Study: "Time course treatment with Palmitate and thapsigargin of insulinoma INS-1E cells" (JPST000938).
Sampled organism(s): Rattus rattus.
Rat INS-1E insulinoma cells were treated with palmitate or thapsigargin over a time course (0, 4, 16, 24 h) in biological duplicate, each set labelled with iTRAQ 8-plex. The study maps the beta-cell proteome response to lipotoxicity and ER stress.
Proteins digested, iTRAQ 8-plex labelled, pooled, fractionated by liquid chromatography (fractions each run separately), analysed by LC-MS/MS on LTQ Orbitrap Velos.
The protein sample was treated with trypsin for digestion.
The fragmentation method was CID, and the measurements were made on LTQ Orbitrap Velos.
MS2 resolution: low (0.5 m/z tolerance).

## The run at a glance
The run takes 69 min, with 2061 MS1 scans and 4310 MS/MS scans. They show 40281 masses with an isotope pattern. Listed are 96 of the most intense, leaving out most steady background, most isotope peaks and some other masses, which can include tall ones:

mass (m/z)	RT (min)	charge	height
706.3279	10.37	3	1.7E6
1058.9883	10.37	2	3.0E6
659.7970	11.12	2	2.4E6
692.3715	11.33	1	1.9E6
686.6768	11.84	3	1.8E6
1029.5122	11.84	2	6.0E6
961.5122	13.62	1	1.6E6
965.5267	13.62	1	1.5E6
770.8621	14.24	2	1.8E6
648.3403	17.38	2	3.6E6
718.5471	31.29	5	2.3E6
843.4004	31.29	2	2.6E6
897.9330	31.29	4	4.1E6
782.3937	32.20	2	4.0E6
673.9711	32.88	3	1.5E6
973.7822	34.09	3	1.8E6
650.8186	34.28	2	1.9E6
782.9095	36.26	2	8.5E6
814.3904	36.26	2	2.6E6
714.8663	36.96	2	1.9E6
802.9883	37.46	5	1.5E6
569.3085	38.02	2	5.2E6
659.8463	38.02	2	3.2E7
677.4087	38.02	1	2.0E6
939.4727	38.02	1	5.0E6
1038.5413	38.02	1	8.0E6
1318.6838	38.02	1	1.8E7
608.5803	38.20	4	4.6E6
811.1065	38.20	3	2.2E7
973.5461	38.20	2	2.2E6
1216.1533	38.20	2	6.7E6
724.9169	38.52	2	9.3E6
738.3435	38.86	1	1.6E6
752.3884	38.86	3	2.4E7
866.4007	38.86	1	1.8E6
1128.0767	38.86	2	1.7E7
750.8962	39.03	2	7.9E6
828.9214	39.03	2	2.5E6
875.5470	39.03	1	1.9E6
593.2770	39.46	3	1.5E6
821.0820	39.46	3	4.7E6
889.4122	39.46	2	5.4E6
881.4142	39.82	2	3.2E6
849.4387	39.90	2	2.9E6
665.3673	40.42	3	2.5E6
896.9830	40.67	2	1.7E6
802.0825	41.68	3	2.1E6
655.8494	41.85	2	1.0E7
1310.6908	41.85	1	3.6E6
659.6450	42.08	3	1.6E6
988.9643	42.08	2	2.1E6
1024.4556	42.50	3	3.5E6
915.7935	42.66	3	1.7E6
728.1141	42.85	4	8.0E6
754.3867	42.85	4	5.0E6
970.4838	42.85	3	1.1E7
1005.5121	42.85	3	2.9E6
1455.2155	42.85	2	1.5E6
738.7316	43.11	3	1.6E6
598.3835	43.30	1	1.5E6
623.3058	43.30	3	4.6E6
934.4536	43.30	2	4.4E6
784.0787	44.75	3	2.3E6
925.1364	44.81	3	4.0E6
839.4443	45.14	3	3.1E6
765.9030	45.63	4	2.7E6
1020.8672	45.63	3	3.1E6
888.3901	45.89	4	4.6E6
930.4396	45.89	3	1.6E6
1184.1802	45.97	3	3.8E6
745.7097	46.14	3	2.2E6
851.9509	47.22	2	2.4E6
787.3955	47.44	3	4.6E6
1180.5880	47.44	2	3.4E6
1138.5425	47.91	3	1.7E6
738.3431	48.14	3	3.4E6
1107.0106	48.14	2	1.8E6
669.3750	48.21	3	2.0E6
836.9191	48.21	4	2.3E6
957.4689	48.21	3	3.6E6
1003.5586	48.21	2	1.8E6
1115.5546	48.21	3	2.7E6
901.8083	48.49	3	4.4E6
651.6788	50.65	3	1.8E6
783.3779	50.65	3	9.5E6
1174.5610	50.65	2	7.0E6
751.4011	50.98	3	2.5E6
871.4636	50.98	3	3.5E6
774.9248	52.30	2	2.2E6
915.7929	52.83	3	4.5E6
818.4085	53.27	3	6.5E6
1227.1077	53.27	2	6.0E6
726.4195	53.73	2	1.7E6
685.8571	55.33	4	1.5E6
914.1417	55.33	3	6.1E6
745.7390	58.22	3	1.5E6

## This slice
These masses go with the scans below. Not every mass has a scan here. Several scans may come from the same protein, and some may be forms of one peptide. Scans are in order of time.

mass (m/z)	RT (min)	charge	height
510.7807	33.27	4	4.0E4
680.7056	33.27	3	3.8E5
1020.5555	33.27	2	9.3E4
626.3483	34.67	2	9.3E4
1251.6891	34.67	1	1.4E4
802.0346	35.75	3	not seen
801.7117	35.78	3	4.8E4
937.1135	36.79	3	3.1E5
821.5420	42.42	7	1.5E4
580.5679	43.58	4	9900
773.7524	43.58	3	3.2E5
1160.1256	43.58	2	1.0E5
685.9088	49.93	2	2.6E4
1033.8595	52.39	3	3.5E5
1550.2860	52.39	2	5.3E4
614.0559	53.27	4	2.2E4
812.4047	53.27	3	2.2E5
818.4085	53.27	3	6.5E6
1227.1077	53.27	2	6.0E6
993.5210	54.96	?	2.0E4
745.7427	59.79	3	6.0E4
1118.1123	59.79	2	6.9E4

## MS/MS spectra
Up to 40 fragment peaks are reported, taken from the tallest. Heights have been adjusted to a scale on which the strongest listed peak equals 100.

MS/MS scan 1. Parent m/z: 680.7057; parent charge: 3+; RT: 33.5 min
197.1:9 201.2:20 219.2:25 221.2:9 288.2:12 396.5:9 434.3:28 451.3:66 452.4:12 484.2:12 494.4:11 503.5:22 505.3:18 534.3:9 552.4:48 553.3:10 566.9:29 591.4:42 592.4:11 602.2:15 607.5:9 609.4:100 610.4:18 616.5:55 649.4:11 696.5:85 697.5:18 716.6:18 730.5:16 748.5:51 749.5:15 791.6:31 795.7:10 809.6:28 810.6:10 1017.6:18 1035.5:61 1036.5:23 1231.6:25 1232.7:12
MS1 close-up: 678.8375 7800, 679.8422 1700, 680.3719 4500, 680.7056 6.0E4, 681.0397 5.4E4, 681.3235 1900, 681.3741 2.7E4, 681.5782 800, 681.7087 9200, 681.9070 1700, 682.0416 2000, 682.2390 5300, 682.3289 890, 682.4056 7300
Putative peptide: [iTRAQ8plex]-EAGSVN[Deamidated]GDPVLSGTK[iTRAQ8plex], fairly high, 95%
From: Protein CUSTOS (Custos, Q5I034, Rattus norvegicus)
Matched peaks: 451.3 y(1), 552.4 y(2), 609.4 y(3), 696.5 y(4), 809.6 y(5), 503.5 y(7)^2, 434.3 b(1), 505.3 b(2), 649.4 b(4), 748.5 b(5), 1035.5 b(8), 566.9 b(9)^2, 1231.6 b(10), 616.5 b(10)^2, 716.6 b(12)^2, 795.7 b(14)^2, 591.4 y(3)-18, 494.4 y(7)-18^2, 730.5 b(5)-18, 1017.6 b(8)-18, 607.5 b(10)-18^2, 534.3 a(3), 452.4 y(1) M+1, 553.3 y(2) M+1, 610.4 y(3) M+1, 697.5 y(4) M+1, 749.5 b(5) M+1, 810.6 y(5) M+1, 1036.5 b(8) M+1, 1232.7 b(10) M+1

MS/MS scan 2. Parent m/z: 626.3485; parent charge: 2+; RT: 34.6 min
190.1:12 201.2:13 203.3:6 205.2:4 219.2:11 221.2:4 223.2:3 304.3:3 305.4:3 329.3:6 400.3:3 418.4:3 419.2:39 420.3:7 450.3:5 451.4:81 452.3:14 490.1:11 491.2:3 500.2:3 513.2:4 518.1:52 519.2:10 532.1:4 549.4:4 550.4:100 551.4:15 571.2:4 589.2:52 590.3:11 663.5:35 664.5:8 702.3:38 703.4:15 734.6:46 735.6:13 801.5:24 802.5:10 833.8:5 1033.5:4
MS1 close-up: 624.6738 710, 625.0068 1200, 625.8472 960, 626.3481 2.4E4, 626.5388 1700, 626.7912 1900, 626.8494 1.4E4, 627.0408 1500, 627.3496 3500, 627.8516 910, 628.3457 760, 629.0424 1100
Putative peptide: [Acetyl]-M[Oxidation]NDVAIVK[iTRAQ8plex], high, 99%
From: RAC-alpha serine/threonine-protein kinase (Akt1, P47196, Rattus norvegicus)
Matched peaks: 451.4 y(1), 550.4 y(2), 663.5 y(3), 734.6 y(4), 532.1 y(7)^2, 190.1 b(1), 304.3 b(2), 419.2 b(3), 518.1 b(4), 589.2 b(5), 702.3 b(6), 801.5 b(7), 500.2 b(4)-18, 571.2 b(5)-18, 490.1 a(4), 420.3 b(3) M+1, 452.3 y(1) M+1, 519.2 b(4) M+1, 551.4 y(2) M+1, 590.3 b(5) M+1, 664.5 y(3) M+1, 703.4 b(6) M+1, 735.6 y(4) M+1, 802.5 b(7) M+1

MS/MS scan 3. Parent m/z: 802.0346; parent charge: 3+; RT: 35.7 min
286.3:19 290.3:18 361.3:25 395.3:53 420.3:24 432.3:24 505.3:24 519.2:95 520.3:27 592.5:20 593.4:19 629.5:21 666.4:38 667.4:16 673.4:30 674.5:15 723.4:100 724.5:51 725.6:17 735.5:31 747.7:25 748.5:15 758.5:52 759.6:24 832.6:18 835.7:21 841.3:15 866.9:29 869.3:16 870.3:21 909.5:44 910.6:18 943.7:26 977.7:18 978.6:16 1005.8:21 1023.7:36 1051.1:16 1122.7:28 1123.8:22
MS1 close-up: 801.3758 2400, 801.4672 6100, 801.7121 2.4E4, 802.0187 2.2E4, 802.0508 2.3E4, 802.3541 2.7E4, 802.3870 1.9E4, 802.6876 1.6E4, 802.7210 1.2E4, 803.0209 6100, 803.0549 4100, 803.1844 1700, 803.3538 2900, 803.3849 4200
Putative peptide: [iTRAQ8plex]-SLSTGGSEVEN[Deamidated]EDAGFSAADR, medium, 65%; alternatively [iTRAQ8plex]-SLSTGGSEVENEDAGFSAADR via the M+1 peak, very low, 10%
From: TBC1 domain family member 14 (Tbc1d14, Q5CD77, Rattus norvegicus), if the peptide is right
Matched peaks (first sequence): 290.3 y(2), 361.3 y(3), 432.3 y(4), 519.2 y(5), 666.4 y(6), 723.4 y(7), 909.5 y(9), 505.3 b(2), 592.5 b(3), 1023.7 b(8), 1122.7 b(9), 870.3 b(15)^2, 943.7 b(16)^2, 832.6 b(14)-18^2, 520.3 y(5) M+1, 667.4 y(6) M+1, 724.5 y(7) M+1, 910.6 y(9) M+1, 1123.8 b(9) M+1

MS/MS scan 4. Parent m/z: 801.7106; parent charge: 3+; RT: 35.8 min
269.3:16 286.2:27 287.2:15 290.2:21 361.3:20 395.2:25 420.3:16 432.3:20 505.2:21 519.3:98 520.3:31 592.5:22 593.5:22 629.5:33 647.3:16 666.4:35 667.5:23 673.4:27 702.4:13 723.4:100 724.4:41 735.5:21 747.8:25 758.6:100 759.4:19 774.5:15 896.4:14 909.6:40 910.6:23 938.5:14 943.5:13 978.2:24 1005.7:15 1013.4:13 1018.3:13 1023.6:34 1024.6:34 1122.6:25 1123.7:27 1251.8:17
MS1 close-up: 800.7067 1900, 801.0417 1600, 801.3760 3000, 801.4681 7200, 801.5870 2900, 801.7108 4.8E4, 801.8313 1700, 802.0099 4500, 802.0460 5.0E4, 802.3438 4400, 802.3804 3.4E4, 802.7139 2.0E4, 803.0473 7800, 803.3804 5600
Putative peptide: [iTRAQ8plex]-SLSTGGSEVENEDAGFSAADR, high, 99%
From: TBC1 domain family member 14 (Tbc1d14, Q5CD77, Rattus norvegicus)
Matched peaks: 290.2 y(2), 361.3 y(3), 432.3 y(4), 519.3 y(5), 666.4 y(6), 723.4 y(7), 909.6 y(9), 592.5 b(3), 1023.6 b(8), 1122.6 b(9), 1251.8 b(10), 747.8 b(12)^2, 520.3 y(5) M+1, 724.4 y(7) M+1, 910.6 y(9) M+1

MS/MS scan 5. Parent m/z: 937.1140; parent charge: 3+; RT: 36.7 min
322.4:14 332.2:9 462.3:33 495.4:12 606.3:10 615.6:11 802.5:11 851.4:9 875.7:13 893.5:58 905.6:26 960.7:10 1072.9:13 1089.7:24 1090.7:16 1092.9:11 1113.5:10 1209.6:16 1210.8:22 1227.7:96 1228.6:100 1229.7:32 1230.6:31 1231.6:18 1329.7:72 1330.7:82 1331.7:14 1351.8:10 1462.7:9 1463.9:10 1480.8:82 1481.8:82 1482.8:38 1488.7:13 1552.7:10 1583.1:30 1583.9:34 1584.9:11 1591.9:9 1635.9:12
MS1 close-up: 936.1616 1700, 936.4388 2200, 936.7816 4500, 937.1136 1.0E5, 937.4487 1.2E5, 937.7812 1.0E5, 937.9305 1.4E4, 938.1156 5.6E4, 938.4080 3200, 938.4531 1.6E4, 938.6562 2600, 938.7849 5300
Putative peptide: [iTRAQ8plex]-M[Oxidation]ADYEAASAVPGVPAEQPRDSPSGS, low, 60%
From: Mitochondrial import inner membrane translocase subunit Tim10 B (Timm10b, Q9R1B1, Rattus norvegicus), if the peptide is right
Matched peaks: 802.5 y(8), 1227.7 y(12), 1480.8 y(15), 1329.7 b(10), 1209.6 y(12)-18, 495.4 a(2), 1481.8 y(15) M+1

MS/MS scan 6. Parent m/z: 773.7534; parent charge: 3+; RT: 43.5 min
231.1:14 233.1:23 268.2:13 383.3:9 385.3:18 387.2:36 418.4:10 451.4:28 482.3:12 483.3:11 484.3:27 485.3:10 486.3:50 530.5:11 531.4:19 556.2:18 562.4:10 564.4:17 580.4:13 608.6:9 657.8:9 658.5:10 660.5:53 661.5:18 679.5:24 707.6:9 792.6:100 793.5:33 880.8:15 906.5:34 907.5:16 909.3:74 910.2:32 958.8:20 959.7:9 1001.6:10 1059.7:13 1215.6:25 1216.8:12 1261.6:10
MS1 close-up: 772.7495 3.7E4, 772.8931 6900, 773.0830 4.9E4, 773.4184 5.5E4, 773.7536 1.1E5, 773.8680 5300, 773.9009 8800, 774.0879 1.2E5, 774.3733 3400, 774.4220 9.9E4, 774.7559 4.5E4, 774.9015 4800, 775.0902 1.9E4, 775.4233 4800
Putative peptide: [iTRAQ8plex]-LLEPEDVDVVNPDEK[iTRAQ8plex], high, 99%
From: Nesprin-2 (Syne2, A0A8I5ZNW6, Rattus norvegicus)
Matched peaks: 451.4 y(1), 580.4 y(2), 792.6 y(4), 906.5 y(5), 418.4 b(1), 531.4 b(2), 660.5 b(3), 1001.6 b(6), 1215.6 b(8), 608.6 b(8)^2, 657.8 b(9)^2, 707.6 b(10)^2, 562.4 y(2)-18, 661.5 b(3) M+1, 793.5 y(4) M+1, 907.5 y(5) M+1, 1216.8 b(8) M+1

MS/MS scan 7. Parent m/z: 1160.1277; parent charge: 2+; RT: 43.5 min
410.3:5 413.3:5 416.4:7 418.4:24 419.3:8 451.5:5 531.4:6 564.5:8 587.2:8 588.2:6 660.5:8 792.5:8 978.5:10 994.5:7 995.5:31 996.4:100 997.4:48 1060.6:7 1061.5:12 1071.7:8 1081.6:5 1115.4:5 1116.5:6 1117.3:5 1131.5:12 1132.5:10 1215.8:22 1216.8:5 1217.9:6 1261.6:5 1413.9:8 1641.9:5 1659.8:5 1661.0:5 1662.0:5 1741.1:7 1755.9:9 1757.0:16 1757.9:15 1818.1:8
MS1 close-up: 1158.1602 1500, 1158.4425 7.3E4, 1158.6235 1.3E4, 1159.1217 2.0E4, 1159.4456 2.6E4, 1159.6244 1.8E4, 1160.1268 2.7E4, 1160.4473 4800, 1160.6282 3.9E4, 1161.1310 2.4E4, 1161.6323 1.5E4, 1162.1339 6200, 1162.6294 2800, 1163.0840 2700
The same neutral mass as scan 6, at another charge and at about the same time. Shared peaks include that scan's b(1), b(2), b(3), b(8), y(1) and y(4).
Putative peptide: [iTRAQ8plex]-LLEPEDVDVVNPDEK[iTRAQ8plex], fairly high, 90%
From: Nesprin-2 (Syne2, A0A8I5ZNW6, Rattus norvegicus)
Matched peaks: 451.5 y(1), 792.5 y(4), 1659.8 y(12), 418.4 b(1), 531.4 b(2), 660.5 b(3), 1215.8 b(8), 1413.9 b(10), 1641.9 y(12)-18, 419.3 b(1) M+1, 1216.8 b(8) M+1

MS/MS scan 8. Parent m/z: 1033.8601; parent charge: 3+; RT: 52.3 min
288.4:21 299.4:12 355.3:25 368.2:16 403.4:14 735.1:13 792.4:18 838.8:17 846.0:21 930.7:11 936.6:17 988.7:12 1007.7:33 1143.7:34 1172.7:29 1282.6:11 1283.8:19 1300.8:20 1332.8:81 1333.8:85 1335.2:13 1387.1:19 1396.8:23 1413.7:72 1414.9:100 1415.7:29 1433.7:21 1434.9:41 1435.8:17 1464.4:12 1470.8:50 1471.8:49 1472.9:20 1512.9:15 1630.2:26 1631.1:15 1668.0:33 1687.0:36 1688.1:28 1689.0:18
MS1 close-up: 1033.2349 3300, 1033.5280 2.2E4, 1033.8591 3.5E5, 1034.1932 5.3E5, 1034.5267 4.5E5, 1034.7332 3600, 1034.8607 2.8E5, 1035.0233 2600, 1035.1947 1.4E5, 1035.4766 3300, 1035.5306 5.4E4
Putative peptide: [iTRAQ8plex]-SFSNEC[Carbamidomethyl]LGTIGPVTPLDASDFALDIR, fairly high, 90%
From: Peptidylglycine alpha-amidating monooxygenase (Pam, P14925, Rattus norvegicus)
Matched peaks: 288.4 y(2), 403.4 y(3), 936.6 y(8), 1007.7 y(9), 1332.8 y(12), 1687.0 y(16), 1300.8 b(9), 1413.7 b(10), 1470.8 b(11), 1282.6 b(9)-18, 1396.8 b(10)-17, 1283.8 b(9)-17 or b(22)-18^2, 1333.8 y(12) M+1, 1471.8 b(11) M+1, 1688.1 y(16) M+1

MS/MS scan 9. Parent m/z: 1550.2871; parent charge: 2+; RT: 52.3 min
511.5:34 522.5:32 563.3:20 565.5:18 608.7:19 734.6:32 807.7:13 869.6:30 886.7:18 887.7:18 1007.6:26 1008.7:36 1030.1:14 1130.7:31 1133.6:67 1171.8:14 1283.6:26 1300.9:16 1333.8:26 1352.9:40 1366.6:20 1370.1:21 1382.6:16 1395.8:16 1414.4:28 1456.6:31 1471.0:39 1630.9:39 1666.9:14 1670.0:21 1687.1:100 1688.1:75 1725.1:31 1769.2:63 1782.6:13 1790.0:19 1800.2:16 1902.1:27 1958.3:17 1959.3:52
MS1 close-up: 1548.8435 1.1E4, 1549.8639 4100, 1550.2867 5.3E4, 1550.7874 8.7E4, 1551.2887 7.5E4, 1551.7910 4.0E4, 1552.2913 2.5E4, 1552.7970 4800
Same neutral mass as scan 8, in a different charge state and at about the same time. Shared peaks include scan 8's b(9), b(11), y(9) and y(16).
Putative peptide: [iTRAQ8plex]-SFSNEC[Carbamidomethyl]LGTIGPVTPLDASDFALDIR, fairly high, 90%
From: Peptidylglycine alpha-amidating monooxygenase (Pam, P14925, Rattus norvegicus)
Matched peaks: 734.6 y(6), 1007.6 y(9), 1687.1 y(16), 1800.2 y(17), 1958.3 y(19), 869.6 b(5), 1300.9 b(9), 1471.0 b(11), 1666.9 b(13), 1670.0 y(16)-17, 1395.8 b(10)-18, 511.5 a(2), 1171.8 a(8) or y(22)-18^2, 1688.1 y(16) M+1

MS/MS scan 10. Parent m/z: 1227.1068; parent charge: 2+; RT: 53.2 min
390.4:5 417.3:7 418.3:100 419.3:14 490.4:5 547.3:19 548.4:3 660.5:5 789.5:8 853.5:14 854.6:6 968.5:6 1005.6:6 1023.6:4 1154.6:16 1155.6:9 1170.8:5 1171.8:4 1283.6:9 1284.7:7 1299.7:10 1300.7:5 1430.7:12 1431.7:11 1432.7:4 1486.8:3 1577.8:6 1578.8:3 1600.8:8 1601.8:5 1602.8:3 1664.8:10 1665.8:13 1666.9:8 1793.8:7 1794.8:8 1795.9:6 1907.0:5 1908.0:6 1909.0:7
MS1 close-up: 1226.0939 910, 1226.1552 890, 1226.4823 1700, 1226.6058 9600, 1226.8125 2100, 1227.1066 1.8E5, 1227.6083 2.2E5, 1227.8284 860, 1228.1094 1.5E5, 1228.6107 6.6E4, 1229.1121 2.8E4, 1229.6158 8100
Putative peptide: [iTRAQ8plex]-IEIESFFEGEDFSETLTR, high, 99%
From: Endoplasmic reticulum chaperone BiP (Hspa5, P06761, Rattus norvegicus)
Matched peaks: 490.4 y(4), 853.5 y(7), 968.5 y(8), 1154.6 y(10), 1283.6 y(11), 1430.7 y(12), 1577.8 y(13), 1664.8 y(14), 1793.8 y(15), 1907.0 y(16), 418.3 b(1), 547.3 b(2), 660.5 b(3), 789.5 b(4), 1023.6 b(6), 1170.8 b(7), 1299.7 b(8), 1600.8 b(11), 1005.6 b(6)-18, 390.4 a(1), 419.3 b(1) M+1, 548.4 b(2) M+1, 854.6 y(7) M+1, 1155.6 y(10) M+1, 1171.8 b(7) M+1, 1284.7 y(11) M+1, 1300.7 b(8) M+1, 1431.7 y(12) M+1, 1578.8 y(13) M+1, 1601.8 b(11) M+1, 1794.8 y(15) M+1, 1908.0 y(16) M+1

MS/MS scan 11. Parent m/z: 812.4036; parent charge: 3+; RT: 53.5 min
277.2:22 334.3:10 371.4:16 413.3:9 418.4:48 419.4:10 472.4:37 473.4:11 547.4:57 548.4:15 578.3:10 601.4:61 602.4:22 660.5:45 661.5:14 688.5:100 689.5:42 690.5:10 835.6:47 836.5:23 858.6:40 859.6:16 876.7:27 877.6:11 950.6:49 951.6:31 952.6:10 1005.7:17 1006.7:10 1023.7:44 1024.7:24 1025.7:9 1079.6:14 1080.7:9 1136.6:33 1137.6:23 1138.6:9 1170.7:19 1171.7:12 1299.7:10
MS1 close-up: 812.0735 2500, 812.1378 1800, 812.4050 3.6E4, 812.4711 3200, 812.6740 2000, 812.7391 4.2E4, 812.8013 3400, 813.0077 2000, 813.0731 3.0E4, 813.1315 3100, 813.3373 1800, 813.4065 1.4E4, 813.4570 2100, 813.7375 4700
Putative peptide: [iTRAQ8plex]-IEIESFFEGEDFSET[Dehydrated]LTR, low, 40%; alternatively [iTRAQ8plex]-IEIESFFEGEDFSETLT[Dehydrated]R, very low, 35%; alternatively [iTRAQ8plex]-IEIESFFEGEDFS[Dehydrated]ETLTR, very low, 5%
From: Endoplasmic reticulum chaperone BiP (Hspa5, P06761, Rattus norvegicus)
Matched peaks (first sequence): 472.4 y(4), 601.4 y(5), 688.5 y(6), 835.6 y(7), 950.6 y(8), 1079.6 y(9), 1136.6 y(10), 418.4 b(1), 547.4 b(2), 660.5 b(3), 876.7 b(5), 1023.7 b(6), 1170.7 b(7), 1299.7 b(8), 371.4 y(3)-18, 858.6 b(5)-18, 1005.7 b(6)-18, 419.4 b(1) M+1, 473.4 y(4) M+1, 548.4 b(2) M+1, 602.4 y(5) M+1, 661.5 b(3) M+1, 689.5 y(6) M+1, 836.5 y(7) M+1, 859.6 b(5)-18 M+1, 877.6 b(5) M+1, 951.6 y(8) M+1, 1006.7 b(6)-18 M+1, 1024.7 b(6) M+1, 1137.6 y(10) M+1, 1171.7 b(7) M+1

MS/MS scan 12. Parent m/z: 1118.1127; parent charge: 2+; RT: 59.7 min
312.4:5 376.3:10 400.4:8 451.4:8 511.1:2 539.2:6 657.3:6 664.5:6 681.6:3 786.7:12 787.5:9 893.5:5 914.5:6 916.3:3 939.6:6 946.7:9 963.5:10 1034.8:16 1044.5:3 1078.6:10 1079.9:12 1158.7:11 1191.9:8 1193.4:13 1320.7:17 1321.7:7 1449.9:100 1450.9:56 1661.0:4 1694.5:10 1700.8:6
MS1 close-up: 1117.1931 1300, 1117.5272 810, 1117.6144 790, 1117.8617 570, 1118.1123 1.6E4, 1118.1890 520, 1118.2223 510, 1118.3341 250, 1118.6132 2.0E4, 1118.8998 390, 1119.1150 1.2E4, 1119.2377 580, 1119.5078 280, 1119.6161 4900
Putative peptide: [iTRAQ8plex]-AQALVQYLEEPLTQVAAS, fairly high, 90%
From: Late endosomal/lysosomal adaptor, MAPK and MTOR activator 2 (Lamtor2, A0A1B0GWT7, Rattus norvegicus)
Matched peaks: 786.7 y(8), 1044.5 y(10), 1661.0 y(15), 376.3 b(1), 1078.6 b(7), 1191.9 b(8), 1449.9 b(10), 1320.7 y(12) or b(9), 1450.9 b(10) M+1

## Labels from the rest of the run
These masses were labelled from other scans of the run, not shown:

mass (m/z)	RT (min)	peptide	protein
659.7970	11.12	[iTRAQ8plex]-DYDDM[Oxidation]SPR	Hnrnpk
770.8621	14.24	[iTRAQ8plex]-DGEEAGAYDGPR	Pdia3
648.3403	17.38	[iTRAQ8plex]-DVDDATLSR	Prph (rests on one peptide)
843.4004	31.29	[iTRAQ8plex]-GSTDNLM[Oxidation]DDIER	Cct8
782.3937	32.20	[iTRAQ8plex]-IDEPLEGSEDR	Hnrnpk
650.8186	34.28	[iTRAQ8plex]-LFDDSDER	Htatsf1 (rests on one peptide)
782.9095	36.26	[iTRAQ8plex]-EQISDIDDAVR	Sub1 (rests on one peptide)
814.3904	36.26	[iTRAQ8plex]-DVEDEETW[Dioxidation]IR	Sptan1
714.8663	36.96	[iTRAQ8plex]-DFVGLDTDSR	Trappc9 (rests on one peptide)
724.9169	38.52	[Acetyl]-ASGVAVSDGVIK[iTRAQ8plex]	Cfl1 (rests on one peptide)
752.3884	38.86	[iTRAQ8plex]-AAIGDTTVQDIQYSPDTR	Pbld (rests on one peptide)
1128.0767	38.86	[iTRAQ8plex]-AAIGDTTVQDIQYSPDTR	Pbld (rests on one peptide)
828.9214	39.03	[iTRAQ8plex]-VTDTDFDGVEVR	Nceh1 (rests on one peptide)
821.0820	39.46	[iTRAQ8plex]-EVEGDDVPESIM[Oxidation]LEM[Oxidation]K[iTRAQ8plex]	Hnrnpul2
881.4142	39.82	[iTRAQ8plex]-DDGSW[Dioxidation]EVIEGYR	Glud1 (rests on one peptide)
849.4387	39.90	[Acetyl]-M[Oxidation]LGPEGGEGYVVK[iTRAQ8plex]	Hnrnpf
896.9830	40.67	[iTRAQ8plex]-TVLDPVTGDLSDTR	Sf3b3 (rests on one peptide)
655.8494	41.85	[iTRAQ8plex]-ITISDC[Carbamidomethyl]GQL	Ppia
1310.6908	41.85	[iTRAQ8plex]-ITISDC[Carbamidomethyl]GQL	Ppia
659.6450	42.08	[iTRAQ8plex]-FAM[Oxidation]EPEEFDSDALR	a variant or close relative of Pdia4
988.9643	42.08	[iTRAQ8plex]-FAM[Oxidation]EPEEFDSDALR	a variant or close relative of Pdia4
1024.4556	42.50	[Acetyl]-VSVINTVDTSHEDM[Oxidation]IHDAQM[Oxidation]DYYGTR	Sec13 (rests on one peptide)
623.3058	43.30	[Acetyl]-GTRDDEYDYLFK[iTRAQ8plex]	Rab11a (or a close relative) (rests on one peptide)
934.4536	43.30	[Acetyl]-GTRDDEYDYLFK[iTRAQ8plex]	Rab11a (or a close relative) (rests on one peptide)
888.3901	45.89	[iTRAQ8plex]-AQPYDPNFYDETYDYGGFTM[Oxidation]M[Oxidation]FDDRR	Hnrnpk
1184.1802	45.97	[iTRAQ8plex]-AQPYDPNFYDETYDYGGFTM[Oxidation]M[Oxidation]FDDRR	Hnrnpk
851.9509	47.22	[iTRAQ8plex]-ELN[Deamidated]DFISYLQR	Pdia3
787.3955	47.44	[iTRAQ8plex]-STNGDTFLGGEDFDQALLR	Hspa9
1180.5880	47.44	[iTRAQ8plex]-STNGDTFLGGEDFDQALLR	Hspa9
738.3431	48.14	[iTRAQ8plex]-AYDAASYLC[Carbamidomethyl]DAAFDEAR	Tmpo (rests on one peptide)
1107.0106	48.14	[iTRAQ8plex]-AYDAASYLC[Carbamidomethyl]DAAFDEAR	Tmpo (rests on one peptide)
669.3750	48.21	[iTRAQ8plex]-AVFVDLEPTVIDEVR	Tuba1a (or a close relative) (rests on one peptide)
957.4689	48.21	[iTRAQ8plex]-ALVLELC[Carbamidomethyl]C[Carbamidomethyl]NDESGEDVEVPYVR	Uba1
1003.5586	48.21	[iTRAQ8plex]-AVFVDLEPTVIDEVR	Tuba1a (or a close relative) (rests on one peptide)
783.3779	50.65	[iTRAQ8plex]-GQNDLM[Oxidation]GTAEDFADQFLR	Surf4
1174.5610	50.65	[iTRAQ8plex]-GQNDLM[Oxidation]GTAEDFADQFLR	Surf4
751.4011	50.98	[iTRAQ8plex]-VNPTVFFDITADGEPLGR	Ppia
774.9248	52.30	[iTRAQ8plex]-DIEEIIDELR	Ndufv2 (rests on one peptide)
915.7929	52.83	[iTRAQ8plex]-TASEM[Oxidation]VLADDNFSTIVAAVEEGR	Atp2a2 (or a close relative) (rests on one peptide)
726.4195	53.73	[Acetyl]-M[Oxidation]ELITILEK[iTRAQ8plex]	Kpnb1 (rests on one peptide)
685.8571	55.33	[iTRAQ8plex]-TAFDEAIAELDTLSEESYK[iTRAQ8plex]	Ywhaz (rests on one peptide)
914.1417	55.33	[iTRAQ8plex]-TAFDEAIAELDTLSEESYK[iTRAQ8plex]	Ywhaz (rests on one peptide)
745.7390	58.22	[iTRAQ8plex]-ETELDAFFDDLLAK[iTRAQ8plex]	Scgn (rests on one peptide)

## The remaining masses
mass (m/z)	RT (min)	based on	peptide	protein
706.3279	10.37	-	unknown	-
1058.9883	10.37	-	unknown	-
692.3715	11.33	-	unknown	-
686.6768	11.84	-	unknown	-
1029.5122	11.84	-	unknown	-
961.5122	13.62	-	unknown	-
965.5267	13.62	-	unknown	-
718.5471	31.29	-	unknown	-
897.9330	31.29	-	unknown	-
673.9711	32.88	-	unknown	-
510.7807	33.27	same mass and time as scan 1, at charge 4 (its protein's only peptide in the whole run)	[iTRAQ8plex]-EAGSVN[Deamidated]GDPVLSGTK[iTRAQ8plex]	Custos (rests on one peptide)
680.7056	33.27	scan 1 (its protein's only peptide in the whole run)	[iTRAQ8plex]-EAGSVN[Deamidated]GDPVLSGTK[iTRAQ8plex]	Custos (rests on one peptide)
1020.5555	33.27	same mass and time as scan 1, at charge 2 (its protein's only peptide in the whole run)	[iTRAQ8plex]-EAGSVN[Deamidated]GDPVLSGTK[iTRAQ8plex]	Custos (rests on one peptide)
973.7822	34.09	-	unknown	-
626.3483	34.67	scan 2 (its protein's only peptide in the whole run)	[Acetyl]-M[Oxidation]NDVAIVK[iTRAQ8plex]	Akt1 (rests on one peptide)
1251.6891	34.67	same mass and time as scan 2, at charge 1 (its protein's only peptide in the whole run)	[Acetyl]-M[Oxidation]NDVAIVK[iTRAQ8plex]	Akt1 (rests on one peptide)
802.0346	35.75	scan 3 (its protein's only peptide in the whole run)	[iTRAQ8plex]-SLSTGGSEVEN[Deamidated]EDAGFSAADR (uncertain)	Tbc1d14, if the peptide is right (rests on one peptide)
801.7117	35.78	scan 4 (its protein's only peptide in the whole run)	[iTRAQ8plex]-SLSTGGSEVENEDAGFSAADR	Tbc1d14 (rests on one peptide)
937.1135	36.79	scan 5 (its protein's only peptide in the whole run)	[iTRAQ8plex]-M[Oxidation]ADYEAASAVPGVPAEQPRDSPSGS (uncertain)	Timm10b, if the peptide is right (rests on one peptide)
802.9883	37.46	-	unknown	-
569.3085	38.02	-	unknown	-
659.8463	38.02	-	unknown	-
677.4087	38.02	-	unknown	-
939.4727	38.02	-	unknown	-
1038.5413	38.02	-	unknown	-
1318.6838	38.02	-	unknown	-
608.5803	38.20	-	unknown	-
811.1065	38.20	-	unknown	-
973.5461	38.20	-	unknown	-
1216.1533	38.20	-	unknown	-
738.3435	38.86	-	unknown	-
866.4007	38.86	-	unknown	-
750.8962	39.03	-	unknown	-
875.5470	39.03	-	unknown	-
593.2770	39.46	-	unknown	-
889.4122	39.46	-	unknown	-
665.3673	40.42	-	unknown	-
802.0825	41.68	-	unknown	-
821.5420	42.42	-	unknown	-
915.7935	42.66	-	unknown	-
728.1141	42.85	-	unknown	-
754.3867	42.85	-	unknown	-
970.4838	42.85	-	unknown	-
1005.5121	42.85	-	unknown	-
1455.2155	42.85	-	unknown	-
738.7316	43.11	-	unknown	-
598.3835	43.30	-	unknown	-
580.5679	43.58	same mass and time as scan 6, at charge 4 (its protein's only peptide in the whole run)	[iTRAQ8plex]-LLEPEDVDVVNPDEK[iTRAQ8plex]	Syne2 (rests on one peptide)
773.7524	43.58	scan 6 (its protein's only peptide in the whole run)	[iTRAQ8plex]-LLEPEDVDVVNPDEK[iTRAQ8plex]	Syne2 (rests on one peptide)
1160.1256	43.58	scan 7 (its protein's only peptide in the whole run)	[iTRAQ8plex]-LLEPEDVDVVNPDEK[iTRAQ8plex]	Syne2 (rests on one peptide)
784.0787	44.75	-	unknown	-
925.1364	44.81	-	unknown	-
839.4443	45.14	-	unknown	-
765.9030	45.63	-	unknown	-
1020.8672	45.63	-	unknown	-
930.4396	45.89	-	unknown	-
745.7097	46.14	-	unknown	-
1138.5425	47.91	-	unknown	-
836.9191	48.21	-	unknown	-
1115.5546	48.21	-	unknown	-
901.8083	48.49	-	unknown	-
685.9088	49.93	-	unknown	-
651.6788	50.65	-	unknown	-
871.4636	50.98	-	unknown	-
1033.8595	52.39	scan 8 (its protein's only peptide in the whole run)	[iTRAQ8plex]-SFSNEC[Carbamidomethyl]LGTIGPVTPLDASDFALDIR	Pam (rests on one peptide)
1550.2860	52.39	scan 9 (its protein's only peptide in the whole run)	[iTRAQ8plex]-SFSNEC[Carbamidomethyl]LGTIGPVTPLDASDFALDIR	Pam (rests on one peptide)
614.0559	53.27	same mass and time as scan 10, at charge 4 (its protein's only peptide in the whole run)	[iTRAQ8plex]-IEIESFFEGEDFSETLTR	Hspa5 (rests on one peptide)
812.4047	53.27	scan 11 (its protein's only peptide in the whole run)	[iTRAQ8plex]-IEIESFFEGEDFSET[Dehydrated]LTR (site uncertain)	Hspa5 (rests on one peptide)
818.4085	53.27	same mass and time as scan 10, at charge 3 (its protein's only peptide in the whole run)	[iTRAQ8plex]-IEIESFFEGEDFSETLTR	Hspa5 (rests on one peptide)
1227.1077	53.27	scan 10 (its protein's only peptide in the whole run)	[iTRAQ8plex]-IEIESFFEGEDFSETLTR	Hspa5 (rests on one peptide)
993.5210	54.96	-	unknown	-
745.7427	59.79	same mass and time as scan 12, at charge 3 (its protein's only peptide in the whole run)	[iTRAQ8plex]-AQALVQYLEEPLTQVAAS	Lamtor2 (rests on one peptide)
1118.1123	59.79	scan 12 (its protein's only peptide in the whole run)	[iTRAQ8plex]-AQALVQYLEEPLTQVAAS	Lamtor2 (rests on one peptide)